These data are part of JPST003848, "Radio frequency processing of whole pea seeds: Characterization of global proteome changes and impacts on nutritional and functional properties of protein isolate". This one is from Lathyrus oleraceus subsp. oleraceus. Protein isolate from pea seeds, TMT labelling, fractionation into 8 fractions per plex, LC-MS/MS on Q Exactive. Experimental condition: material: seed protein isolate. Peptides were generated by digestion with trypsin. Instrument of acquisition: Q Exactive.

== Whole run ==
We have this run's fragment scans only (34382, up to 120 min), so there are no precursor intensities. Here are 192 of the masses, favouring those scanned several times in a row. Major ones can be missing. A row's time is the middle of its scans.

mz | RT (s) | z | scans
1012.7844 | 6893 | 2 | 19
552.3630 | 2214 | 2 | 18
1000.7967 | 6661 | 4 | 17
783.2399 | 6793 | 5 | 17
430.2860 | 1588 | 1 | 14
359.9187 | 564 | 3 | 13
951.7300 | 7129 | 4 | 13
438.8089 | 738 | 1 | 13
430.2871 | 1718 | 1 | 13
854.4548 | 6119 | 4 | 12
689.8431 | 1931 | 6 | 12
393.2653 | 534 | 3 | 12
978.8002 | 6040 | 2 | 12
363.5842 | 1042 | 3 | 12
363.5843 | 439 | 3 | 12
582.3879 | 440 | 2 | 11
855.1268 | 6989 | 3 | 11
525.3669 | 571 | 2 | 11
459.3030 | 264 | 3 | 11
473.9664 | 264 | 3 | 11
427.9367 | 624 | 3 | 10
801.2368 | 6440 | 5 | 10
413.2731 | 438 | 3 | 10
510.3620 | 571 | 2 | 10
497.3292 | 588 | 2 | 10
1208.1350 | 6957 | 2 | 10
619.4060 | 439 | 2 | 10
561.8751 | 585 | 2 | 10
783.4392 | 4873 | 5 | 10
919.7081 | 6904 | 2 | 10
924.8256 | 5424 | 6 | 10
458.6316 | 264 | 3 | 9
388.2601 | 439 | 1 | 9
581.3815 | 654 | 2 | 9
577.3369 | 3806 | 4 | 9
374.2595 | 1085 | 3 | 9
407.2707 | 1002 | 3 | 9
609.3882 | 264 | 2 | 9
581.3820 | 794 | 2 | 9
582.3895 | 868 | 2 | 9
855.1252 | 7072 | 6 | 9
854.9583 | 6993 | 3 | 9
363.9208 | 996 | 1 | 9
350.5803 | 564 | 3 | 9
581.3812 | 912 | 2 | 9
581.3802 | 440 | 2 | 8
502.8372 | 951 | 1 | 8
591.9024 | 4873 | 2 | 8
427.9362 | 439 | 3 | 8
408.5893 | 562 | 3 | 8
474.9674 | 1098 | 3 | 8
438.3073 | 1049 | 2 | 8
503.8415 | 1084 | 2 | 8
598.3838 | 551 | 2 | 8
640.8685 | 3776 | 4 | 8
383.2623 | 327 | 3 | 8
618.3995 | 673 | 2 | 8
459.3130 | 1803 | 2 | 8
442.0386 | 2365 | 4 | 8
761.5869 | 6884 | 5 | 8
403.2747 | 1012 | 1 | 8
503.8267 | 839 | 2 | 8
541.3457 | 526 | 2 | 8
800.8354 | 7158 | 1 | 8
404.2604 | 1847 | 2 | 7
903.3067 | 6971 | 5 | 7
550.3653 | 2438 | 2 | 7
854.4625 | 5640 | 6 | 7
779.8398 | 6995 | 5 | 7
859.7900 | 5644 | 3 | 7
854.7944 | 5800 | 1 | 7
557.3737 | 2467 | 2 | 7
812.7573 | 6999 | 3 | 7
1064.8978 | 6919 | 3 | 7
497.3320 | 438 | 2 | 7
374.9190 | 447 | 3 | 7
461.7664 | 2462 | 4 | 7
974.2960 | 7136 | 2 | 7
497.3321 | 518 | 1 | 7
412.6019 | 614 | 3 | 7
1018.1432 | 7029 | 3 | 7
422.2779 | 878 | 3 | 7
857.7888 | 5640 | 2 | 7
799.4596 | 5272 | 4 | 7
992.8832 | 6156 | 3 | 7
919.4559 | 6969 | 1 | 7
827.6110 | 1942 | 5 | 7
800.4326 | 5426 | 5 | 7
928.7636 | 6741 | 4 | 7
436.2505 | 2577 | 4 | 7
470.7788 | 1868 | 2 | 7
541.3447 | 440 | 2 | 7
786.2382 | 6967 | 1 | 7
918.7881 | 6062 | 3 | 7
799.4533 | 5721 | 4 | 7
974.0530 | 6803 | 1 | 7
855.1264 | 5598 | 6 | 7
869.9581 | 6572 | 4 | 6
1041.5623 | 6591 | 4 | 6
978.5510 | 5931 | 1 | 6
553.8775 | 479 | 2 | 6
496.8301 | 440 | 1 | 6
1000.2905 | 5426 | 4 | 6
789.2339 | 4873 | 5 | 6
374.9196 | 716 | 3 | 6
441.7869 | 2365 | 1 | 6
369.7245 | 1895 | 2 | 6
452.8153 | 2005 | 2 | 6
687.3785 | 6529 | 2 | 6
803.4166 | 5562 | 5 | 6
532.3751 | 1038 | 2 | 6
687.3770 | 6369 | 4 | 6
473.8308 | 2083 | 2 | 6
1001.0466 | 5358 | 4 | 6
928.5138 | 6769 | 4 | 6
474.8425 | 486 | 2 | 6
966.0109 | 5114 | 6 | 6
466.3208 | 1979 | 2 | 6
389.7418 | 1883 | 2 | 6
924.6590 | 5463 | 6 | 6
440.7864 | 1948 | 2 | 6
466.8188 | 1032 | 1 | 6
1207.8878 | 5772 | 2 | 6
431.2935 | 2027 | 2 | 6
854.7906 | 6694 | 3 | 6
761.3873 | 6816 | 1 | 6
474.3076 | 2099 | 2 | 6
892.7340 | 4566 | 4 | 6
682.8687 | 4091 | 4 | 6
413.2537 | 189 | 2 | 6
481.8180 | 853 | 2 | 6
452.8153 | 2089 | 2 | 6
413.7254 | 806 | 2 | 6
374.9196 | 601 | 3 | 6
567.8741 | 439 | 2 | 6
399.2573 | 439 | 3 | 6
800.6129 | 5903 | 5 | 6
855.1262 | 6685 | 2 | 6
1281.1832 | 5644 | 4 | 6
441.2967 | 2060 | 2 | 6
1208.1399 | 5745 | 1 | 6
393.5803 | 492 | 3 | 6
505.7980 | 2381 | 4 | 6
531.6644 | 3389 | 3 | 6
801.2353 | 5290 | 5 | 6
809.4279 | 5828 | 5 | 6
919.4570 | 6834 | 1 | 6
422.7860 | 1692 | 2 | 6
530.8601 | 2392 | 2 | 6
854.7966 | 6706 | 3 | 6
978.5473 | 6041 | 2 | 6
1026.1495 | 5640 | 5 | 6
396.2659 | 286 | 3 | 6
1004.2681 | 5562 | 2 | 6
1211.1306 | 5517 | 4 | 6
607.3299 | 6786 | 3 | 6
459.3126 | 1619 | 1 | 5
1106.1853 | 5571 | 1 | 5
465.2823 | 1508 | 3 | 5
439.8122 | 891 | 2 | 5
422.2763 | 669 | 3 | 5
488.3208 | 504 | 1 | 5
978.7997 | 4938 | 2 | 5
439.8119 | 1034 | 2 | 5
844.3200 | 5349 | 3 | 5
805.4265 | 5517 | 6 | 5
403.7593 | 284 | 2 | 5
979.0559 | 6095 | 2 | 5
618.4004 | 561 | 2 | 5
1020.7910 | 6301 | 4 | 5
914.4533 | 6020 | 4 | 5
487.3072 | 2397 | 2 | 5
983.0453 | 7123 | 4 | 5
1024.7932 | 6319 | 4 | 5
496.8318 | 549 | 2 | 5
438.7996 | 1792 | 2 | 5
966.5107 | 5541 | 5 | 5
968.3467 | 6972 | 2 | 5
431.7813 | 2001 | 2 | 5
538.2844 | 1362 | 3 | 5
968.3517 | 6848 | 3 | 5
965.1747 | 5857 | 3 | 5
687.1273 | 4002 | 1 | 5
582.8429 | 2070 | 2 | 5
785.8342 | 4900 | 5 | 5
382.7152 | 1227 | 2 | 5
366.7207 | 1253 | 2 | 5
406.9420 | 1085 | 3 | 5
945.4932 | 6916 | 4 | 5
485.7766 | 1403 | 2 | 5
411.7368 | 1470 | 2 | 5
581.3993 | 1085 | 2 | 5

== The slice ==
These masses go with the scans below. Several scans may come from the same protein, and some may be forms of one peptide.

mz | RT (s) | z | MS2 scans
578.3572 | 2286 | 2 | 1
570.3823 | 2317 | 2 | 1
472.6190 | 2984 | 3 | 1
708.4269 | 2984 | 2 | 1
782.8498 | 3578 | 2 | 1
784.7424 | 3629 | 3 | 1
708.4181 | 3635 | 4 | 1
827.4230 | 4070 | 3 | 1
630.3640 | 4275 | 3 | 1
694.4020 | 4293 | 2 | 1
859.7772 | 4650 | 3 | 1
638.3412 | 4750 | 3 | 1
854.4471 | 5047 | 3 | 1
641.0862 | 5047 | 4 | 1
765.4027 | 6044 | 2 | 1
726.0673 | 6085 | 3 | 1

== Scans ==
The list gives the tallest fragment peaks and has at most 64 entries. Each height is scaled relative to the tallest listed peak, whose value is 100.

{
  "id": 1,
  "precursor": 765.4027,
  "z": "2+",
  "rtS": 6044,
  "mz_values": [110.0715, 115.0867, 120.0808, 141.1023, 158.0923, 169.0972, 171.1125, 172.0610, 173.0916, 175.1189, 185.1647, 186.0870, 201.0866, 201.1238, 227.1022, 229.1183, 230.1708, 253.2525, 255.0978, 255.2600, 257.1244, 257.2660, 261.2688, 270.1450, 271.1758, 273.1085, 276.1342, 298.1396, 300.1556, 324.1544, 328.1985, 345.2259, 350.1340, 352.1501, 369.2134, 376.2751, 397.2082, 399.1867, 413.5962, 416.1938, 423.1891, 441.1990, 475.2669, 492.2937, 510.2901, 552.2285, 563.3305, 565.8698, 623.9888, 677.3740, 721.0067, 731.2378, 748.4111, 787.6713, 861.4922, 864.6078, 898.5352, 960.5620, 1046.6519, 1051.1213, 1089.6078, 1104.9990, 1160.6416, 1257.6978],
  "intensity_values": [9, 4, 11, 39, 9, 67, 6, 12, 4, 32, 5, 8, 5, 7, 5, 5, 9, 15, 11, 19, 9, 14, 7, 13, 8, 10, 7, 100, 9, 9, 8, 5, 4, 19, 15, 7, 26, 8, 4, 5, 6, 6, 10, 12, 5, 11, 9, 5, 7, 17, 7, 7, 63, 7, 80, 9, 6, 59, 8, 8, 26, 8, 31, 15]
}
Assigned peaks: -
Interpretation: not identified

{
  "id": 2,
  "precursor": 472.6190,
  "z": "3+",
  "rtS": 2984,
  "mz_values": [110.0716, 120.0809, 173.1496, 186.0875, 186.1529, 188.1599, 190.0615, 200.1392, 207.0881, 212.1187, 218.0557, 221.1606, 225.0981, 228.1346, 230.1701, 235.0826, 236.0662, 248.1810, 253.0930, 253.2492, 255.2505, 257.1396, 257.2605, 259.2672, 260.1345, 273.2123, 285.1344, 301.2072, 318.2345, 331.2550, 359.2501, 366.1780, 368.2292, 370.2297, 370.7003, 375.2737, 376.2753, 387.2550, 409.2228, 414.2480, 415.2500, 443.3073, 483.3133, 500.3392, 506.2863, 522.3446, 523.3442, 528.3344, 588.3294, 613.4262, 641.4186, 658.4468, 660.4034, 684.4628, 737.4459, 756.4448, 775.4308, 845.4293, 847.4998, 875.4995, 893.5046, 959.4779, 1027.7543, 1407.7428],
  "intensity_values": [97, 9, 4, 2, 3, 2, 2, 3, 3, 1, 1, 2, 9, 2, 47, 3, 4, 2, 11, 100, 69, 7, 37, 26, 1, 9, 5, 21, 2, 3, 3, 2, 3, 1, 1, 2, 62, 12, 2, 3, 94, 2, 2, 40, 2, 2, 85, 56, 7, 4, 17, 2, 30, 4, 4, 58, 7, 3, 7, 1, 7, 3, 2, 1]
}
Assigned peaks: y1 = 376.2753, y2 = 523.3442, y3 = 660.4034, y4 = 775.4308, b1 = 301.2072, b2 = 415.2500, b3 = 528.3344, b4 = 641.4186, b5 = 756.4448, b6 = 893.5046, y1-NH3 = 359.2501, b6-H2O = 875.4995, a1 = 273.2123, a2 = 387.2550, a3 = 500.3392, a4 = 613.4262, internal NL-CO = 200.1392, internal DH-CO = 225.0981, internal NL = 228.1346, internal DH = 253.0930, internal HF-CO = 257.1396, internal HF = 285.1344, internal LDH = 366.1780, H immonium = 110.0716, F immonium = 120.0809, tag ion = 230.1701
Interpretation: [TMT6plex]-ANLLDHFK[TMT6plex] (very high, 99%)

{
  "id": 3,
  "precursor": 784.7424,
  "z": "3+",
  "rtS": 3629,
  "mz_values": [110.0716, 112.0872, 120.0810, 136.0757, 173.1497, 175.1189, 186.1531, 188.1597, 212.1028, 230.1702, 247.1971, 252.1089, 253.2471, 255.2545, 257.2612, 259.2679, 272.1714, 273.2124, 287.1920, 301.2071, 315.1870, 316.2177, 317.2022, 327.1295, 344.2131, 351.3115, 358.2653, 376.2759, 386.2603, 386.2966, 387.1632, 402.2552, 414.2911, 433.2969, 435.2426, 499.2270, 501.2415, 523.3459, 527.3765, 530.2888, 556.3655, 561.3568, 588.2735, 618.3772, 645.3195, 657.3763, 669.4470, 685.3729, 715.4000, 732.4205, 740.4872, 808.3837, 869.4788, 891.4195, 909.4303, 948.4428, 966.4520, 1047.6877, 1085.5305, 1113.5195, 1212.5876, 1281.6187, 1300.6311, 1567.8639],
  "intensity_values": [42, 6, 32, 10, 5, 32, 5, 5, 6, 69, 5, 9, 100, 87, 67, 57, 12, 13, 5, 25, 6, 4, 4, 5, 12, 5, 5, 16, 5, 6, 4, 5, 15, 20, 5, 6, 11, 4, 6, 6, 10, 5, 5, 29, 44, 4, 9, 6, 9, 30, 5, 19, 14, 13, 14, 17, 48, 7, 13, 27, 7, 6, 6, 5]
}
Assigned peaks: y1 = 376.2759, y2 = 433.2969, y3 = 561.3568, y4 = 618.3772, y5 = 732.4205, y6 = 869.4788, y6 2+ = 435.2426, b1 = 344.2131, b2 = 530.2888, b3 = 645.3195, b4 = 808.3837, b5 = 909.4303, b6 = 966.4520, b7 = 1113.5195, b8 = 1212.5876, y1-H2O = 358.2653, y5-NH3 = 715.4000, y11-NH3 2+ = 685.3729, b5-H2O = 891.4195, b6-H2O = 948.4428, b9-H2O = 1281.6187, a1 = 316.2177, a7 = 1085.5305, H immonium = 110.0716, F immonium = 120.0810, Y immonium = 136.0757, tag ion = 230.1702
Interpretation: [TMT6plex]-NWDYTGFVSAIHNGQGK[TMT6plex] (very high, 99%)

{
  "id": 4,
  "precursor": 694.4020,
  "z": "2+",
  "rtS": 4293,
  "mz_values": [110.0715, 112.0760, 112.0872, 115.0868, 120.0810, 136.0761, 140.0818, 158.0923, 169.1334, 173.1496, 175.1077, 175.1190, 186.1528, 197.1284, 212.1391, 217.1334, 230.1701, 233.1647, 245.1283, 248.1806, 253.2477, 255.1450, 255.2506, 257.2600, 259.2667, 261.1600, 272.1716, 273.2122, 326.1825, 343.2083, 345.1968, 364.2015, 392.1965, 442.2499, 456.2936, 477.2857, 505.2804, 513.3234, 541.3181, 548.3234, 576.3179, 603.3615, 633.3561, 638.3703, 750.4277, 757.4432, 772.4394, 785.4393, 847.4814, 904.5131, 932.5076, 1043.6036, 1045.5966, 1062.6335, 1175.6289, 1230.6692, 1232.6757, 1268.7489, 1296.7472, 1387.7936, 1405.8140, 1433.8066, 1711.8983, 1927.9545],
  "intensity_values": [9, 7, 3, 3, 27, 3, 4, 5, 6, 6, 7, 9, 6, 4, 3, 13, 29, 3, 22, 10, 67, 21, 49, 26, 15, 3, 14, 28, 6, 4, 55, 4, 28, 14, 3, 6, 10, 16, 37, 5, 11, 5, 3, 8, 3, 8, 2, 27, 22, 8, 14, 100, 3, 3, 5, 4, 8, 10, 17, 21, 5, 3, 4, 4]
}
Assigned peaks: y1 = 175.1190, y2 = 272.1716, y3 = 343.2083, y4 = 456.2936, y5 = 603.3615, y6 = 750.4277, y7 = 847.4814, y9 = 1043.6036, b1 = 345.1968, b2 = 442.2499, b3 = 541.3181, b4 = 638.3703, b5 = 785.4393, b6 = 932.5076, b7 = 1045.5966, y1-NH3 = 158.0923, y2-NH3 = 255.1450, y3-NH3 = 326.1825, a3 = 513.3234, a5 = 757.4432, a6 = 904.5131, precursor = 1387.7936, internal PV-CO = 169.1334, internal PV = 197.1284, internal PF-CO = 217.1334, internal FL-CO = 233.1647, internal PF = 245.1283, internal FL = 261.1600, internal PFF = 392.1965, internal PFFL = 505.2804, internal PFFLA = 576.3179, R-NH3 immonium = 112.0872, F immonium = 120.0810, tag ion = 230.1701
Interpretation: [TMT6plex]-DPVPFFLAPR (very high, 99%)

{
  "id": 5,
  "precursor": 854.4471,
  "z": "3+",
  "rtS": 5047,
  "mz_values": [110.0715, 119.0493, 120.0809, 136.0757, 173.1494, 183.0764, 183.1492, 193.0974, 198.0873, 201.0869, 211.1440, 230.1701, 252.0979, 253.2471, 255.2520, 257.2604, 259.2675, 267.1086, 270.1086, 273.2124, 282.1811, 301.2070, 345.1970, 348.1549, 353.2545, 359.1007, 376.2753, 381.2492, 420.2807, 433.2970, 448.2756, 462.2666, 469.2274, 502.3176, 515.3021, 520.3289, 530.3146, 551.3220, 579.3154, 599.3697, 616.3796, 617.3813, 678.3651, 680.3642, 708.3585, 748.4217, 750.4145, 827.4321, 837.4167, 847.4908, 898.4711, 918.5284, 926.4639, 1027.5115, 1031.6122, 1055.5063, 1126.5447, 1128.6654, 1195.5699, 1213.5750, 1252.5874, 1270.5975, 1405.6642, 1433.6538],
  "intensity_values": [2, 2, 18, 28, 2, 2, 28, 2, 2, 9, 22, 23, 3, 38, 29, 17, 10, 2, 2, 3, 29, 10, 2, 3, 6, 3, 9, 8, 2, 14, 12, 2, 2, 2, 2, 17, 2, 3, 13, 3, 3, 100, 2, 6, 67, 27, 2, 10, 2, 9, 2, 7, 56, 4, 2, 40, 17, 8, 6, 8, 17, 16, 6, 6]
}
Assigned peaks: y1 = 376.2753, y2 = 433.2970, y3 = 520.3289, y4 = 617.3813, y5 = 748.4217, y6 = 847.4908, y7 = 918.5284, y8 = 1031.6122, y9 = 1128.6654, b1 = 301.2070, b2 = 448.2756, b3 = 579.3154, b4 = 708.3585, b6 = 926.4639, b7 = 1055.5063, b8 = 1126.5447, b9 = 1213.5750, b10 = 1270.5975, b11 = 1433.6538, y3-H2O = 502.3176, y4-H2O = 599.3697, b5-H2O = 837.4167, b9-H2O = 1195.5699, b10-H2O = 1252.5874, a1 = 273.2124, a2 = 420.2807, a3 = 551.3220, a4 = 680.3642, a6 = 898.4711, a7 = 1027.5115, a11 = 1405.6642, internal AE-H2O = 183.0764, internal PI-CO = 183.1492, internal AE = 201.0869, internal PI = 211.1440, internal PIA = 282.1811, internal EFA = 348.1549, internal PIAV = 381.2492, F immonium = 120.0809, Y immonium = 136.0757, tag ion = 230.1701
Interpretation: [TMT6plex]-AFMEFAEASGYPIAVMPSGK[TMT6plex] (very high, 99%)

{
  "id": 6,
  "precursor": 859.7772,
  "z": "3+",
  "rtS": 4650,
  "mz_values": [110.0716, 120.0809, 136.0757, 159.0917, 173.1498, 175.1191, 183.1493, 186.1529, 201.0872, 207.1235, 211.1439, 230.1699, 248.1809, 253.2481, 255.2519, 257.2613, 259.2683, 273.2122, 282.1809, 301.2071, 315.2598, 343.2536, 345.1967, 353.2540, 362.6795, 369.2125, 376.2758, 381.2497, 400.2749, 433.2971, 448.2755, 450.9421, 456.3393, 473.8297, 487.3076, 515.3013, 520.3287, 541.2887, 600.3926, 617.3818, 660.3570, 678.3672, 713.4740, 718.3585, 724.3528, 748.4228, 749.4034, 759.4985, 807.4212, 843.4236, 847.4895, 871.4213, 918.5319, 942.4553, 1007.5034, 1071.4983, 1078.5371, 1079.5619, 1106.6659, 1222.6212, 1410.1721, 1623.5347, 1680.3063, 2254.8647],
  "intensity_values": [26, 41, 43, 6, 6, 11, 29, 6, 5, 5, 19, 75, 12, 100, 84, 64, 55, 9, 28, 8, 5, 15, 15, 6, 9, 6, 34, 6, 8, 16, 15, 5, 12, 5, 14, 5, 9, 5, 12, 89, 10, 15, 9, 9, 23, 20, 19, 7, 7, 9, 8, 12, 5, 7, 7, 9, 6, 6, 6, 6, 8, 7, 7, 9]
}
Relative to scan 5, this peptide measures about 15.99 Da heavier. Shared peaks include that scan's b2, y1, y2, y3, y4, y5, y6 and y7. Moved by the same mass: scan 5's b4 to 724.3528, b6 to 942.4553, b7 to 1071.4983.
Assigned peaks: y1 = 376.2758, y2 = 433.2971, y3 = 520.3287, y4 = 617.3818, y5 = 748.4228, y6 = 847.4895, y7 = 918.5319, b1 = 301.2071, b2 = 448.2755, b4 = 724.3528, b5 = 871.4213, b6 = 942.4553, b7 = 1071.4983, b4-CH4SO = 660.3570, b5-CH4SO = 807.4212, b7-CH4SO = 1007.5034, b8-CH4SO = 1078.5371, a1 = 273.2122, a5 = 843.4236, internal PIA = 282.1809, internal PIAV = 381.2497, F immonium = 120.0809, Y immonium = 136.0757, tag ion = 230.1699
Interpretation: [TMT6plex]-AFM[Oxidation]EFAEASGYPIAVMPSGK[TMT6plex] (very high, 99%)

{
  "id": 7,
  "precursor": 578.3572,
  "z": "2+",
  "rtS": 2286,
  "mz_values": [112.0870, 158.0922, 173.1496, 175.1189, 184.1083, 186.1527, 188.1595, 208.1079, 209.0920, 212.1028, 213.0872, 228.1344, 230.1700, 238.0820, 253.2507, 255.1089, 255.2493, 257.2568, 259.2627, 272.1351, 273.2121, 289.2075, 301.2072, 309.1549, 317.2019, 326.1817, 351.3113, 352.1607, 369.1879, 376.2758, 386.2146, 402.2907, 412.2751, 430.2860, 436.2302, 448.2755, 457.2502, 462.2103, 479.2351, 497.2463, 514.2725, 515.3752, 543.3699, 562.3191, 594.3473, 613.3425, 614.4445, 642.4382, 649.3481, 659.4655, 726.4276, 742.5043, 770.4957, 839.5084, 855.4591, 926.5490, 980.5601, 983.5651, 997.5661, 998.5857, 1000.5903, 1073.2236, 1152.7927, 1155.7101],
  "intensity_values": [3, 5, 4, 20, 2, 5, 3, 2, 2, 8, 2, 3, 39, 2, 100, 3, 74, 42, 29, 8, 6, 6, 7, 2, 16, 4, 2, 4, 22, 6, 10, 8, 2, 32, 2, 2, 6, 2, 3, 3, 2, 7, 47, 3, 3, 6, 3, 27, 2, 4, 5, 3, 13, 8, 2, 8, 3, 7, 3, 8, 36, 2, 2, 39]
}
Assigned peaks: y1 = 175.1189, y3 = 386.2146, y4 = 514.2725, y5 = 613.3425, y6 = 726.4276, y7 = 839.5084, b1 = 317.2019, b2 = 430.2860, b3 = 543.3699, b4 = 642.4382, b5 = 770.4957, y1-NH3 = 158.0922, y2-NH3 = 272.1351, y3-NH3 = 369.1879, y4-NH3 = 497.2463, b2-H2O = 412.2751, a1 = 289.2075, a2 = 402.2907, a3 = 515.3752, a4 = 614.4445, a5 = 742.5043, precursor = 1155.7101, R-NH3 immonium = 112.0870, tag ion = 230.1700
Interpretation: [TMT6plex]-SLIVQPNR (very high, 99%)

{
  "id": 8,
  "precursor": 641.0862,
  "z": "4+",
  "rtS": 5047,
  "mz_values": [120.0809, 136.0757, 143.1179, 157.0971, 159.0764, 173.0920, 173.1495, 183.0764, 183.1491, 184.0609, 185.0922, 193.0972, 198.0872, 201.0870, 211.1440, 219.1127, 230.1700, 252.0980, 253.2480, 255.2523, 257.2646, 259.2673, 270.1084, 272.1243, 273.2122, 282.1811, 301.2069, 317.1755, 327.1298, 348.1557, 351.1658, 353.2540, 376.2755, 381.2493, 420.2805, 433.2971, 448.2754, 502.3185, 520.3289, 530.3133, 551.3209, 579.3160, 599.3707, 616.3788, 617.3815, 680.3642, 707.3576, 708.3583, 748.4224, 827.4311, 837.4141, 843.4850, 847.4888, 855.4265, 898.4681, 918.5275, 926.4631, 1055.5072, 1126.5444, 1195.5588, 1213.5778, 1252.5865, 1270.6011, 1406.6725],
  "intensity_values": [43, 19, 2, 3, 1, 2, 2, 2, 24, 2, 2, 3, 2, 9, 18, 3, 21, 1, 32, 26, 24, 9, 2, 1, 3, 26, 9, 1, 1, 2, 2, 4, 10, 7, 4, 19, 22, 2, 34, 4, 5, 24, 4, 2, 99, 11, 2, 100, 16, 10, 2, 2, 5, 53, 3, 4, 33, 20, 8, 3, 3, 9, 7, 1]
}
The same neutral mass as scan 5, in a different charge state and at about the same time. Recurring here: that scan's b10, y1, y2, y3, y4, y5, y6 and y7.
Assigned peaks: y1 = 376.2755, y2 = 433.2971, y3 = 520.3289, y4 = 617.3815, y5 = 748.4224, y6 = 847.4888, y7 = 918.5275, b1 = 301.2069, b2 = 448.2754, b3 = 579.3160, b4 = 708.3583, b5 = 855.4265, b6 = 926.4631, b7 = 1055.5072, b8 = 1126.5444, b9 = 1213.5778, b10 = 1270.6011, y3-H2O = 502.3185, y4-H2O = 599.3707, b5-H2O = 837.4141, b9-H2O = 1195.5588, b10-H2O = 1252.5865, a1 = 273.2122, a2 = 420.2805, a3 = 551.3209, a4 = 680.3642, a5 = 827.4311, a6 = 898.4681, internal PS-CO = 157.0971, internal AS = 159.0764, internal AE-CO = 173.0920, internal AE-H2O = 183.0764, internal PI-CO = 183.1491, internal PS = 185.0922, internal AE = 201.0870, internal PI = 211.1440, internal FA = 219.1127, internal AEA = 272.1243, internal PIA = 282.1811, internal EFA = 348.1557, internal PIAV = 381.2493, F immonium = 120.0809, Y immonium = 136.0757, tag ion = 230.1700
Interpretation: [TMT6plex]-AFMEFAEASGYPIAVMPSGK[TMT6plex] (very high, 99%)

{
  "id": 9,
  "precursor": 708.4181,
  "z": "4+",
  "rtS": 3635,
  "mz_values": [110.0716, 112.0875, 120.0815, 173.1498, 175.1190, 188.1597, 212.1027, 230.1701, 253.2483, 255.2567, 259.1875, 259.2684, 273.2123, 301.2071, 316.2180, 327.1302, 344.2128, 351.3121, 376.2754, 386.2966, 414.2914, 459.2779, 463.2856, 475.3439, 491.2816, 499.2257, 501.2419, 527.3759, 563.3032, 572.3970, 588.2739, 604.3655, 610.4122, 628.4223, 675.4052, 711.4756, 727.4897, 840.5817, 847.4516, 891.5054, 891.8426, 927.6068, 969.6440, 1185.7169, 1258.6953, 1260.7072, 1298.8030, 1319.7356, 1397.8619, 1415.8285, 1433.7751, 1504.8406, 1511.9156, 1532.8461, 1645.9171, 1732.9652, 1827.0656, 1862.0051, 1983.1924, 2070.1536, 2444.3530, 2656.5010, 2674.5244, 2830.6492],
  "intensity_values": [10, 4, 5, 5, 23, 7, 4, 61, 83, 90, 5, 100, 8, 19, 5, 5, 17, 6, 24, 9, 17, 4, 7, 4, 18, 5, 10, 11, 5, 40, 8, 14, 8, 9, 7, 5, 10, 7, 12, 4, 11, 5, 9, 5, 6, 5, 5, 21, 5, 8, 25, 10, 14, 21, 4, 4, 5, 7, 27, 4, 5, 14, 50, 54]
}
Assigned peaks: -
Interpretation: unknown

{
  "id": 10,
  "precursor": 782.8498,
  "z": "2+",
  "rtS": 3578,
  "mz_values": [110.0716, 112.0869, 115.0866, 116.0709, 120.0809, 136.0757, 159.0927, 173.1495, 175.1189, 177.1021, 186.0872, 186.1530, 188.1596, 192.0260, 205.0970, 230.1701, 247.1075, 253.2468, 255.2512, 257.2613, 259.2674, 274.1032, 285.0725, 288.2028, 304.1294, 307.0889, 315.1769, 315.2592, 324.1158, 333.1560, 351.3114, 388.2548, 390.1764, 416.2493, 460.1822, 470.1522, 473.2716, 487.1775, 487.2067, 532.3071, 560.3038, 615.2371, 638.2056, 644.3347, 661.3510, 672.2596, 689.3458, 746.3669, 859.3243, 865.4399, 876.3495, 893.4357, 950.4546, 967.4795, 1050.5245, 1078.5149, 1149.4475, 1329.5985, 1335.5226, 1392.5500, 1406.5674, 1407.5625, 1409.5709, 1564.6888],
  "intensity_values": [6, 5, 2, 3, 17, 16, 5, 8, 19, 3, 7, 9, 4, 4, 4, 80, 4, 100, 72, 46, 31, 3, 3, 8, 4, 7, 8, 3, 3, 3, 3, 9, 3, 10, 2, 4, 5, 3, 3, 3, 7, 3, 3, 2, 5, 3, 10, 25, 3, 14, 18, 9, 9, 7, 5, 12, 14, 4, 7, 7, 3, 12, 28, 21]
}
Assigned peaks: y1 = 175.1189, y2 = 324.1158, y3 = 487.1775, y4 = 615.2371, y5 = 672.2596, y7 = 876.3495, y10 = 1149.4475, b1 = 416.2493, b2 = 473.2716, b3 = 560.3038, b4 = 689.3458, b5 = 746.3669, b6 = 893.4357, b7 = 950.4546, b8 = 1078.5149, y2-NH3 = 307.0889, y3-NH3 = 470.1522, y7-NH3 = 859.3243, a1 = 388.2548, a3 = 532.3071, a4 = 661.3510, a6 = 865.4399, a8 = 1050.5245, precursor = 1564.6888, internal GSE = 274.1032, internal FGQ = 333.1560, internal GFGQ = 390.1764, R-NH3 immonium = 112.0869, F immonium = 120.0809, Y immonium = 136.0757, W immonium = 159.0927, tag ion = 230.1701
Interpretation: [+229.1629]-WGSEGFGQYC[+45.9877]R (high, 90%)

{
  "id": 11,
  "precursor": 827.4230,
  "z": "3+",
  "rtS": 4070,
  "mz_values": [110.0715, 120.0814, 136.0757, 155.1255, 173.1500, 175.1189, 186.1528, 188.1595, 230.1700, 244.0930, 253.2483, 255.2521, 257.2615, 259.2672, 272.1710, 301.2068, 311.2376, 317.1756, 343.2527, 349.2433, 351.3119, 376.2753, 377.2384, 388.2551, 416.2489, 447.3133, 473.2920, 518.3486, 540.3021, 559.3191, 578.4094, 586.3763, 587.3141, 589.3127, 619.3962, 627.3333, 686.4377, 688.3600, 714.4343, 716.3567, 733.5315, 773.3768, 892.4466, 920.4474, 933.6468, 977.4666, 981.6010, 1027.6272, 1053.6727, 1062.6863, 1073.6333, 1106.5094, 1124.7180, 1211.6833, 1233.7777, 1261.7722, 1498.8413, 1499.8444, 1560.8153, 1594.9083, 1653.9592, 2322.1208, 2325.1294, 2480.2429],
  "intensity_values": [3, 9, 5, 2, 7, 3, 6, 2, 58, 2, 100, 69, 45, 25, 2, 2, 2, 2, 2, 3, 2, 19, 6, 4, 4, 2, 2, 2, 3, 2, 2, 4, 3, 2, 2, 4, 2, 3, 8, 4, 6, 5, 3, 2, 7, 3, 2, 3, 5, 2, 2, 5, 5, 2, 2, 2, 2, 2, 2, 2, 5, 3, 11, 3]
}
Assigned peaks: y1 = 376.2753, y2 = 733.5315, y4 = 933.6468, y5 = 1062.6863, y6 = 1211.6833, y9 = 1560.8153, b1 = 416.2489, b3 = 587.3141, b4 = 716.3567, b5 = 773.3768, b6 = 920.4474, b7 = 977.4666, b8 = 1106.5094, a1 = 388.2551, a3 = 559.3191, a4 = 688.3600, a6 = 892.4466, precursor = 2480.2429, F immonium = 120.0814, Y immonium = 136.0757, tag ion = 230.1700
Interpretation: [+229.1629]-WGNEGFGEYC[+45.9877]ESLK[+229.1629]K[+229.1629] (high, 90%)

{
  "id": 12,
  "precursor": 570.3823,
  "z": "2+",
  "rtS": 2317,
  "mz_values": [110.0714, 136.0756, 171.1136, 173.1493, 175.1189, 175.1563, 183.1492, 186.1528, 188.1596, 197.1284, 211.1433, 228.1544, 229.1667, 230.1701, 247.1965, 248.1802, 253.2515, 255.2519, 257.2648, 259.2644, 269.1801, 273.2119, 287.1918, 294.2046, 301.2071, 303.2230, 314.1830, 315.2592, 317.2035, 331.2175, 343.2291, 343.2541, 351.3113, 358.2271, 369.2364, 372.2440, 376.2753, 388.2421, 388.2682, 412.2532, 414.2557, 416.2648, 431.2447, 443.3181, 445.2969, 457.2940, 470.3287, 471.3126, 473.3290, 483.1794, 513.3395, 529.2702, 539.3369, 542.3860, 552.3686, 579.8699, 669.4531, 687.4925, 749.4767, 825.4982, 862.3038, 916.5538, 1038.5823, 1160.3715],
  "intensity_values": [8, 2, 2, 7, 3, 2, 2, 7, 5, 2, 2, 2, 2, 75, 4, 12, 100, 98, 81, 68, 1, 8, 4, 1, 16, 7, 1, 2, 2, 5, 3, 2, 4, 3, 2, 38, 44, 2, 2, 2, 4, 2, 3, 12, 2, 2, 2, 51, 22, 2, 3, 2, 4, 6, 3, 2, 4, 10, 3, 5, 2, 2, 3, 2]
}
Assigned peaks: y1 = 376.2753, y2 = 473.3290, y4 = 669.4531, b1 = 301.2071, b2 = 372.2440, b3 = 471.3126, b4-H2O = 552.3686, a1 = 273.2119, a3 = 443.3181, tag ion = 230.1701
Interpretation: [TMT6plex]-AAVVPPK[TMT6plex] (high, 90%)

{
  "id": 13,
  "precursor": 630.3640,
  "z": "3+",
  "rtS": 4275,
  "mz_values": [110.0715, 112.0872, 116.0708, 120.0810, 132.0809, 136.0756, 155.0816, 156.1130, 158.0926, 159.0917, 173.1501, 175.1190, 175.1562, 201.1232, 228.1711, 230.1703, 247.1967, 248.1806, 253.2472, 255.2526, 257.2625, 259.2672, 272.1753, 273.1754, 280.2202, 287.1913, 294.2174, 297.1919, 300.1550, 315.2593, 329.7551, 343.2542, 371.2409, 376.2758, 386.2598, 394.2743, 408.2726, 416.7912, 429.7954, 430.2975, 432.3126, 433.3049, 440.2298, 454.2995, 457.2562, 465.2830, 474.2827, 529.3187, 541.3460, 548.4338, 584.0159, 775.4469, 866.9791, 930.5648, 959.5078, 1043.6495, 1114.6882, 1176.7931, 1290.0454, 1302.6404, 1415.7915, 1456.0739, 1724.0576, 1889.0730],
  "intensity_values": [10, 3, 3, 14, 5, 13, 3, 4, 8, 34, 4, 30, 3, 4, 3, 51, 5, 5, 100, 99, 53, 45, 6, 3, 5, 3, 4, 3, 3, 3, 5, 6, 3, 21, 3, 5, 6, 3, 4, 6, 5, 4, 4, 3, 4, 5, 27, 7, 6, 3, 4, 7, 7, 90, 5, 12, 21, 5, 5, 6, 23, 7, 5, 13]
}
Assigned peaks: y1 = 175.1190, y3 = 474.2827, y7 = 959.5078, y10 = 1302.6404, b1 2+ = 294.2174, b3 2+ = 408.2726, b4 = 930.5648, b5 = 1043.6495, b6 = 1114.6882, b8 = 1415.7915, y1-NH3 = 158.0926, y3-NH3 = 457.2562, precursor = 1889.0730, internal DLA = 300.1550, R-NH3 immonium = 112.0872, W immonium = 159.0917, tag ion = 230.1703
Interpretation: [TMT6plex]-K[TMT6plex]VEDLAWDWLR (very high, 99%)

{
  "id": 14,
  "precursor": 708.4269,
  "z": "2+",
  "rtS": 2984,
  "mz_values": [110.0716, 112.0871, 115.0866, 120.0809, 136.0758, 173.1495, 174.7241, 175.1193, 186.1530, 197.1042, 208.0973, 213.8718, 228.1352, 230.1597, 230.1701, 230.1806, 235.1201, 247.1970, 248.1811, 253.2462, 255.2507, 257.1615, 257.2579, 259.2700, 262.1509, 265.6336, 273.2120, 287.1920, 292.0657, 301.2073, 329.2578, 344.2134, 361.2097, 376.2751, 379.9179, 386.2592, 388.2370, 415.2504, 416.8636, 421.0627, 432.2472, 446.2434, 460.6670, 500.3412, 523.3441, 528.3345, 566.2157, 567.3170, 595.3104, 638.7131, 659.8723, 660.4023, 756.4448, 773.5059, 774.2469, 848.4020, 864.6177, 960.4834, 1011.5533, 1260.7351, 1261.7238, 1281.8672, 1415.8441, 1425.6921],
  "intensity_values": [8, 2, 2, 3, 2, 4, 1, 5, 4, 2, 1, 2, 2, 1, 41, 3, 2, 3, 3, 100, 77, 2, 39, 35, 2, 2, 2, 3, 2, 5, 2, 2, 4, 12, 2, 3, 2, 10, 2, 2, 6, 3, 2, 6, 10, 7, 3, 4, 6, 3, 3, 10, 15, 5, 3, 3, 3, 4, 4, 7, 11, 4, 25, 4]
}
The same neutral mass as scan 2, at another charge and at about the same time. Recurring here: scan 2's b1, b2, b3, b5, y1, y2 and y3.
Assigned peaks: y1 = 376.2751, y2 = 523.3441, y3 = 660.4023, b1 = 301.2073, b2 = 415.2504, b3 = 528.3345, b5 = 756.4448, a1 = 273.2120, a3 = 500.3412, precursor = 1415.8441, H immonium = 110.0716, F immonium = 120.0809, tag ion = 230.1701
Interpretation: [TMT6plex]-ANLLDHFK[TMT6plex] (very high, 98%)

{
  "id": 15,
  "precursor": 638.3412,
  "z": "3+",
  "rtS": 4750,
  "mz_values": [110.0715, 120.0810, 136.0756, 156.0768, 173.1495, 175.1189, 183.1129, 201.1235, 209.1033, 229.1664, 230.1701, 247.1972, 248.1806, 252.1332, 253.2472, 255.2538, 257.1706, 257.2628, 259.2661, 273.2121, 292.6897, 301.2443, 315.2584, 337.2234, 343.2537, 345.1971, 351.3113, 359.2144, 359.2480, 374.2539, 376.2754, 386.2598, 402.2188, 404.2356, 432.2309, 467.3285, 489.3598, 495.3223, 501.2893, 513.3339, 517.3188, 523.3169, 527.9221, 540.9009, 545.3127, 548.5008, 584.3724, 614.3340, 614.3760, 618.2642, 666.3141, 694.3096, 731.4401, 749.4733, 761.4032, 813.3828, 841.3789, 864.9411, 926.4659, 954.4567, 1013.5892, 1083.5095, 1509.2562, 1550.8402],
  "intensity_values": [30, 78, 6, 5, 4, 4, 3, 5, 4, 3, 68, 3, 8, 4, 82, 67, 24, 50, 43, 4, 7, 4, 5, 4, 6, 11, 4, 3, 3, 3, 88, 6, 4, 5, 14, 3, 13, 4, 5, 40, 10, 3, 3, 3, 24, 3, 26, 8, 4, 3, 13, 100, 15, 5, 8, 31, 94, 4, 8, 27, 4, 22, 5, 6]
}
Assigned peaks: y1 = 376.2754, y2 = 513.3339, y2 2+ = 257.1706, y3 = 584.3724, y3 2+ = 292.6897, y4 = 731.4401, b1 = 345.1971, b2 = 432.2309, b3 = 545.3127, b4 = 694.3096, b5 = 841.3789, b6 = 954.4567, b7 = 1083.5095, y1-NH3 = 359.2480, y2-H2O = 495.3223, a2 = 404.2356, a3 = 517.3188, a4 = 666.3141, a5 = 813.3828, a6 = 926.4659, internal SL-H2O = 183.1129, internal SL = 201.1235, internal AH = 209.1033, H immonium = 110.0715, F immonium = 120.0810, tag ion = 230.1701
Interpretation: [+229.1629]-DSLC[+45.9877]FIEVFAHK[+229.1629] (high, 90%)

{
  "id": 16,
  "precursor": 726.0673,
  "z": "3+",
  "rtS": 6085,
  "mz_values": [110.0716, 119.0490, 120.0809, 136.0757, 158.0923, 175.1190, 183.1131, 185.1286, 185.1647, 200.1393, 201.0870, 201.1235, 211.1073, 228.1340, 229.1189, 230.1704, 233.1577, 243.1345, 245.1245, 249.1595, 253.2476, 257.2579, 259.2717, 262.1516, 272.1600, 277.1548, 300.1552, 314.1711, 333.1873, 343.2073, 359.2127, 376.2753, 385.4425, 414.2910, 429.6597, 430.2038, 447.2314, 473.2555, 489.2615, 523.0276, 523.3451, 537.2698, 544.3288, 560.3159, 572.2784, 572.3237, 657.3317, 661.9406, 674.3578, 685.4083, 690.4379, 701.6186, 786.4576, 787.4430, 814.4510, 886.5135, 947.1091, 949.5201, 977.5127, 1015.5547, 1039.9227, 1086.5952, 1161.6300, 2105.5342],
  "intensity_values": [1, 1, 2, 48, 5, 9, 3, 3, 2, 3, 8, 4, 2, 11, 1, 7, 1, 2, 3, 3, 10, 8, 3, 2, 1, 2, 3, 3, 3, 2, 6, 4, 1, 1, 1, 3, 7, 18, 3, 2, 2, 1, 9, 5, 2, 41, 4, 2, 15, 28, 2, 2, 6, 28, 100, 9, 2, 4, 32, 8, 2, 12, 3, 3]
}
Assigned peaks: y1 = 175.1190, y2 = 262.1516, y3 = 333.1873, y4 = 447.2314, y5 = 560.3159, y6 = 674.3578, y7 = 787.4430, y8 = 886.5135, y9 = 1015.5547, y10 = 1086.5952, b1 = 359.2127, b2 = 473.2555, b3 = 572.3237, b4 = 685.4083, b5 = 814.4510, b6 = 977.5127, b8 = 1161.6300, y1-NH3 = 158.0923, y2-NH3 = 245.1245, y4-NH3 = 430.2038, y6-NH3 = 657.3317, a3 = 544.3288, a5 = 786.4576, a6 = 949.5201, internal LA = 185.1286, internal IN-CO = 200.1393, internal AE = 201.0870, internal EV-CO = 201.1235, internal EV-H2O = 211.1073, internal IN = 228.1340, internal EV = 229.1189, internal LE = 243.1345, internal YL-CO = 249.1595, internal YL = 277.1548, internal AEV = 300.1552, internal LAE = 314.1711, Y immonium = 136.0757, tag ion = 230.1704
Interpretation: [TMT6plex]-ENVLEYLAEVINLNASR (very high, 99%)

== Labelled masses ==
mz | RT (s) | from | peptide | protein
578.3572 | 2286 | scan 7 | [TMT6plex]-SLIVQPNR | PDC1
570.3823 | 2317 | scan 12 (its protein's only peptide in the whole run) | [TMT6plex]-AAVVPPK[TMT6plex] | Uncharacterized protein (A0A9D5ANJ3) (rests on one peptide)
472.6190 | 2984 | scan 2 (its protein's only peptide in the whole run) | [TMT6plex]-ANLLDHFK[TMT6plex] | Variant 3, Phenylcoumaran benzylic ether reductase Betv6 (A0A9D5A9G6) (rests on one peptide)
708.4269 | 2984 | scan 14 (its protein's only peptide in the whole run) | [TMT6plex]-ANLLDHFK[TMT6plex] | Variant 3, Phenylcoumaran benzylic ether reductase Betv6 (A0A9D5A9G6) (rests on one peptide)
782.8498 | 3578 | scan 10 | [+229.1629]-WGSEGFGQYC[+45.9877]R | a variant or close relative of aminopyrimidine aminohydrolase (A0A9D4X6M2)
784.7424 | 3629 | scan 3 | [TMT6plex]-NWDYTGFVSAIHNGQGK[TMT6plex] | PDC1
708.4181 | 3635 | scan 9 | no label | -
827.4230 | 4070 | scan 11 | [+229.1629]-WGNEGFGEYC[+45.9877]ESLK[+229.1629]K[+229.1629] | aminopyrimidine aminohydrolase (A0A9D4X6M2)
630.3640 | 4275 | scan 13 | [TMT6plex]-K[TMT6plex]VEDLAWDWLR | DUF7865 domain-containing protein (A0A9D5H0N0)
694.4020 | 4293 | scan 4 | [TMT6plex]-DPVPFFLAPR | PDC1
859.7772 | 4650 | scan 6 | [TMT6plex]-AFM[Oxidation]EFAEASGYPIAVMPSGK[TMT6plex] | PDC1
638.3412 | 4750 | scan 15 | [+229.1629]-DSLC[+45.9877]FIEVFAHK[+229.1629] | PDC1
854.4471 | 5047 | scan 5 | [TMT6plex]-AFMEFAEASGYPIAVMPSGK[TMT6plex] | PDC1
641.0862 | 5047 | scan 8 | [TMT6plex]-AFMEFAEASGYPIAVMPSGK[TMT6plex] | PDC1
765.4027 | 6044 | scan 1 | no label | -
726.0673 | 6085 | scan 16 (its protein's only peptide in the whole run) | [TMT6plex]-ENVLEYLAEVINLNASR | RING-type E3 ubiquitin transferase (A0A9D5BG01) (rests on one peptide)

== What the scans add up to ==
- Scans 3, 4, 5, 6, 7, 8 and 15: 5 peptides of Pyruvate decarboxylase 1 (PDC1, P51850). These scans cover residues 209-218, 258-277, 334-341, 516-532 and 557-568 of its 593 residues.
- Scans 10 and 11: 2 peptides of aminopyrimidine aminohydrolase (KIW84_040874, A0A9D4X6M2) or of its close relatives.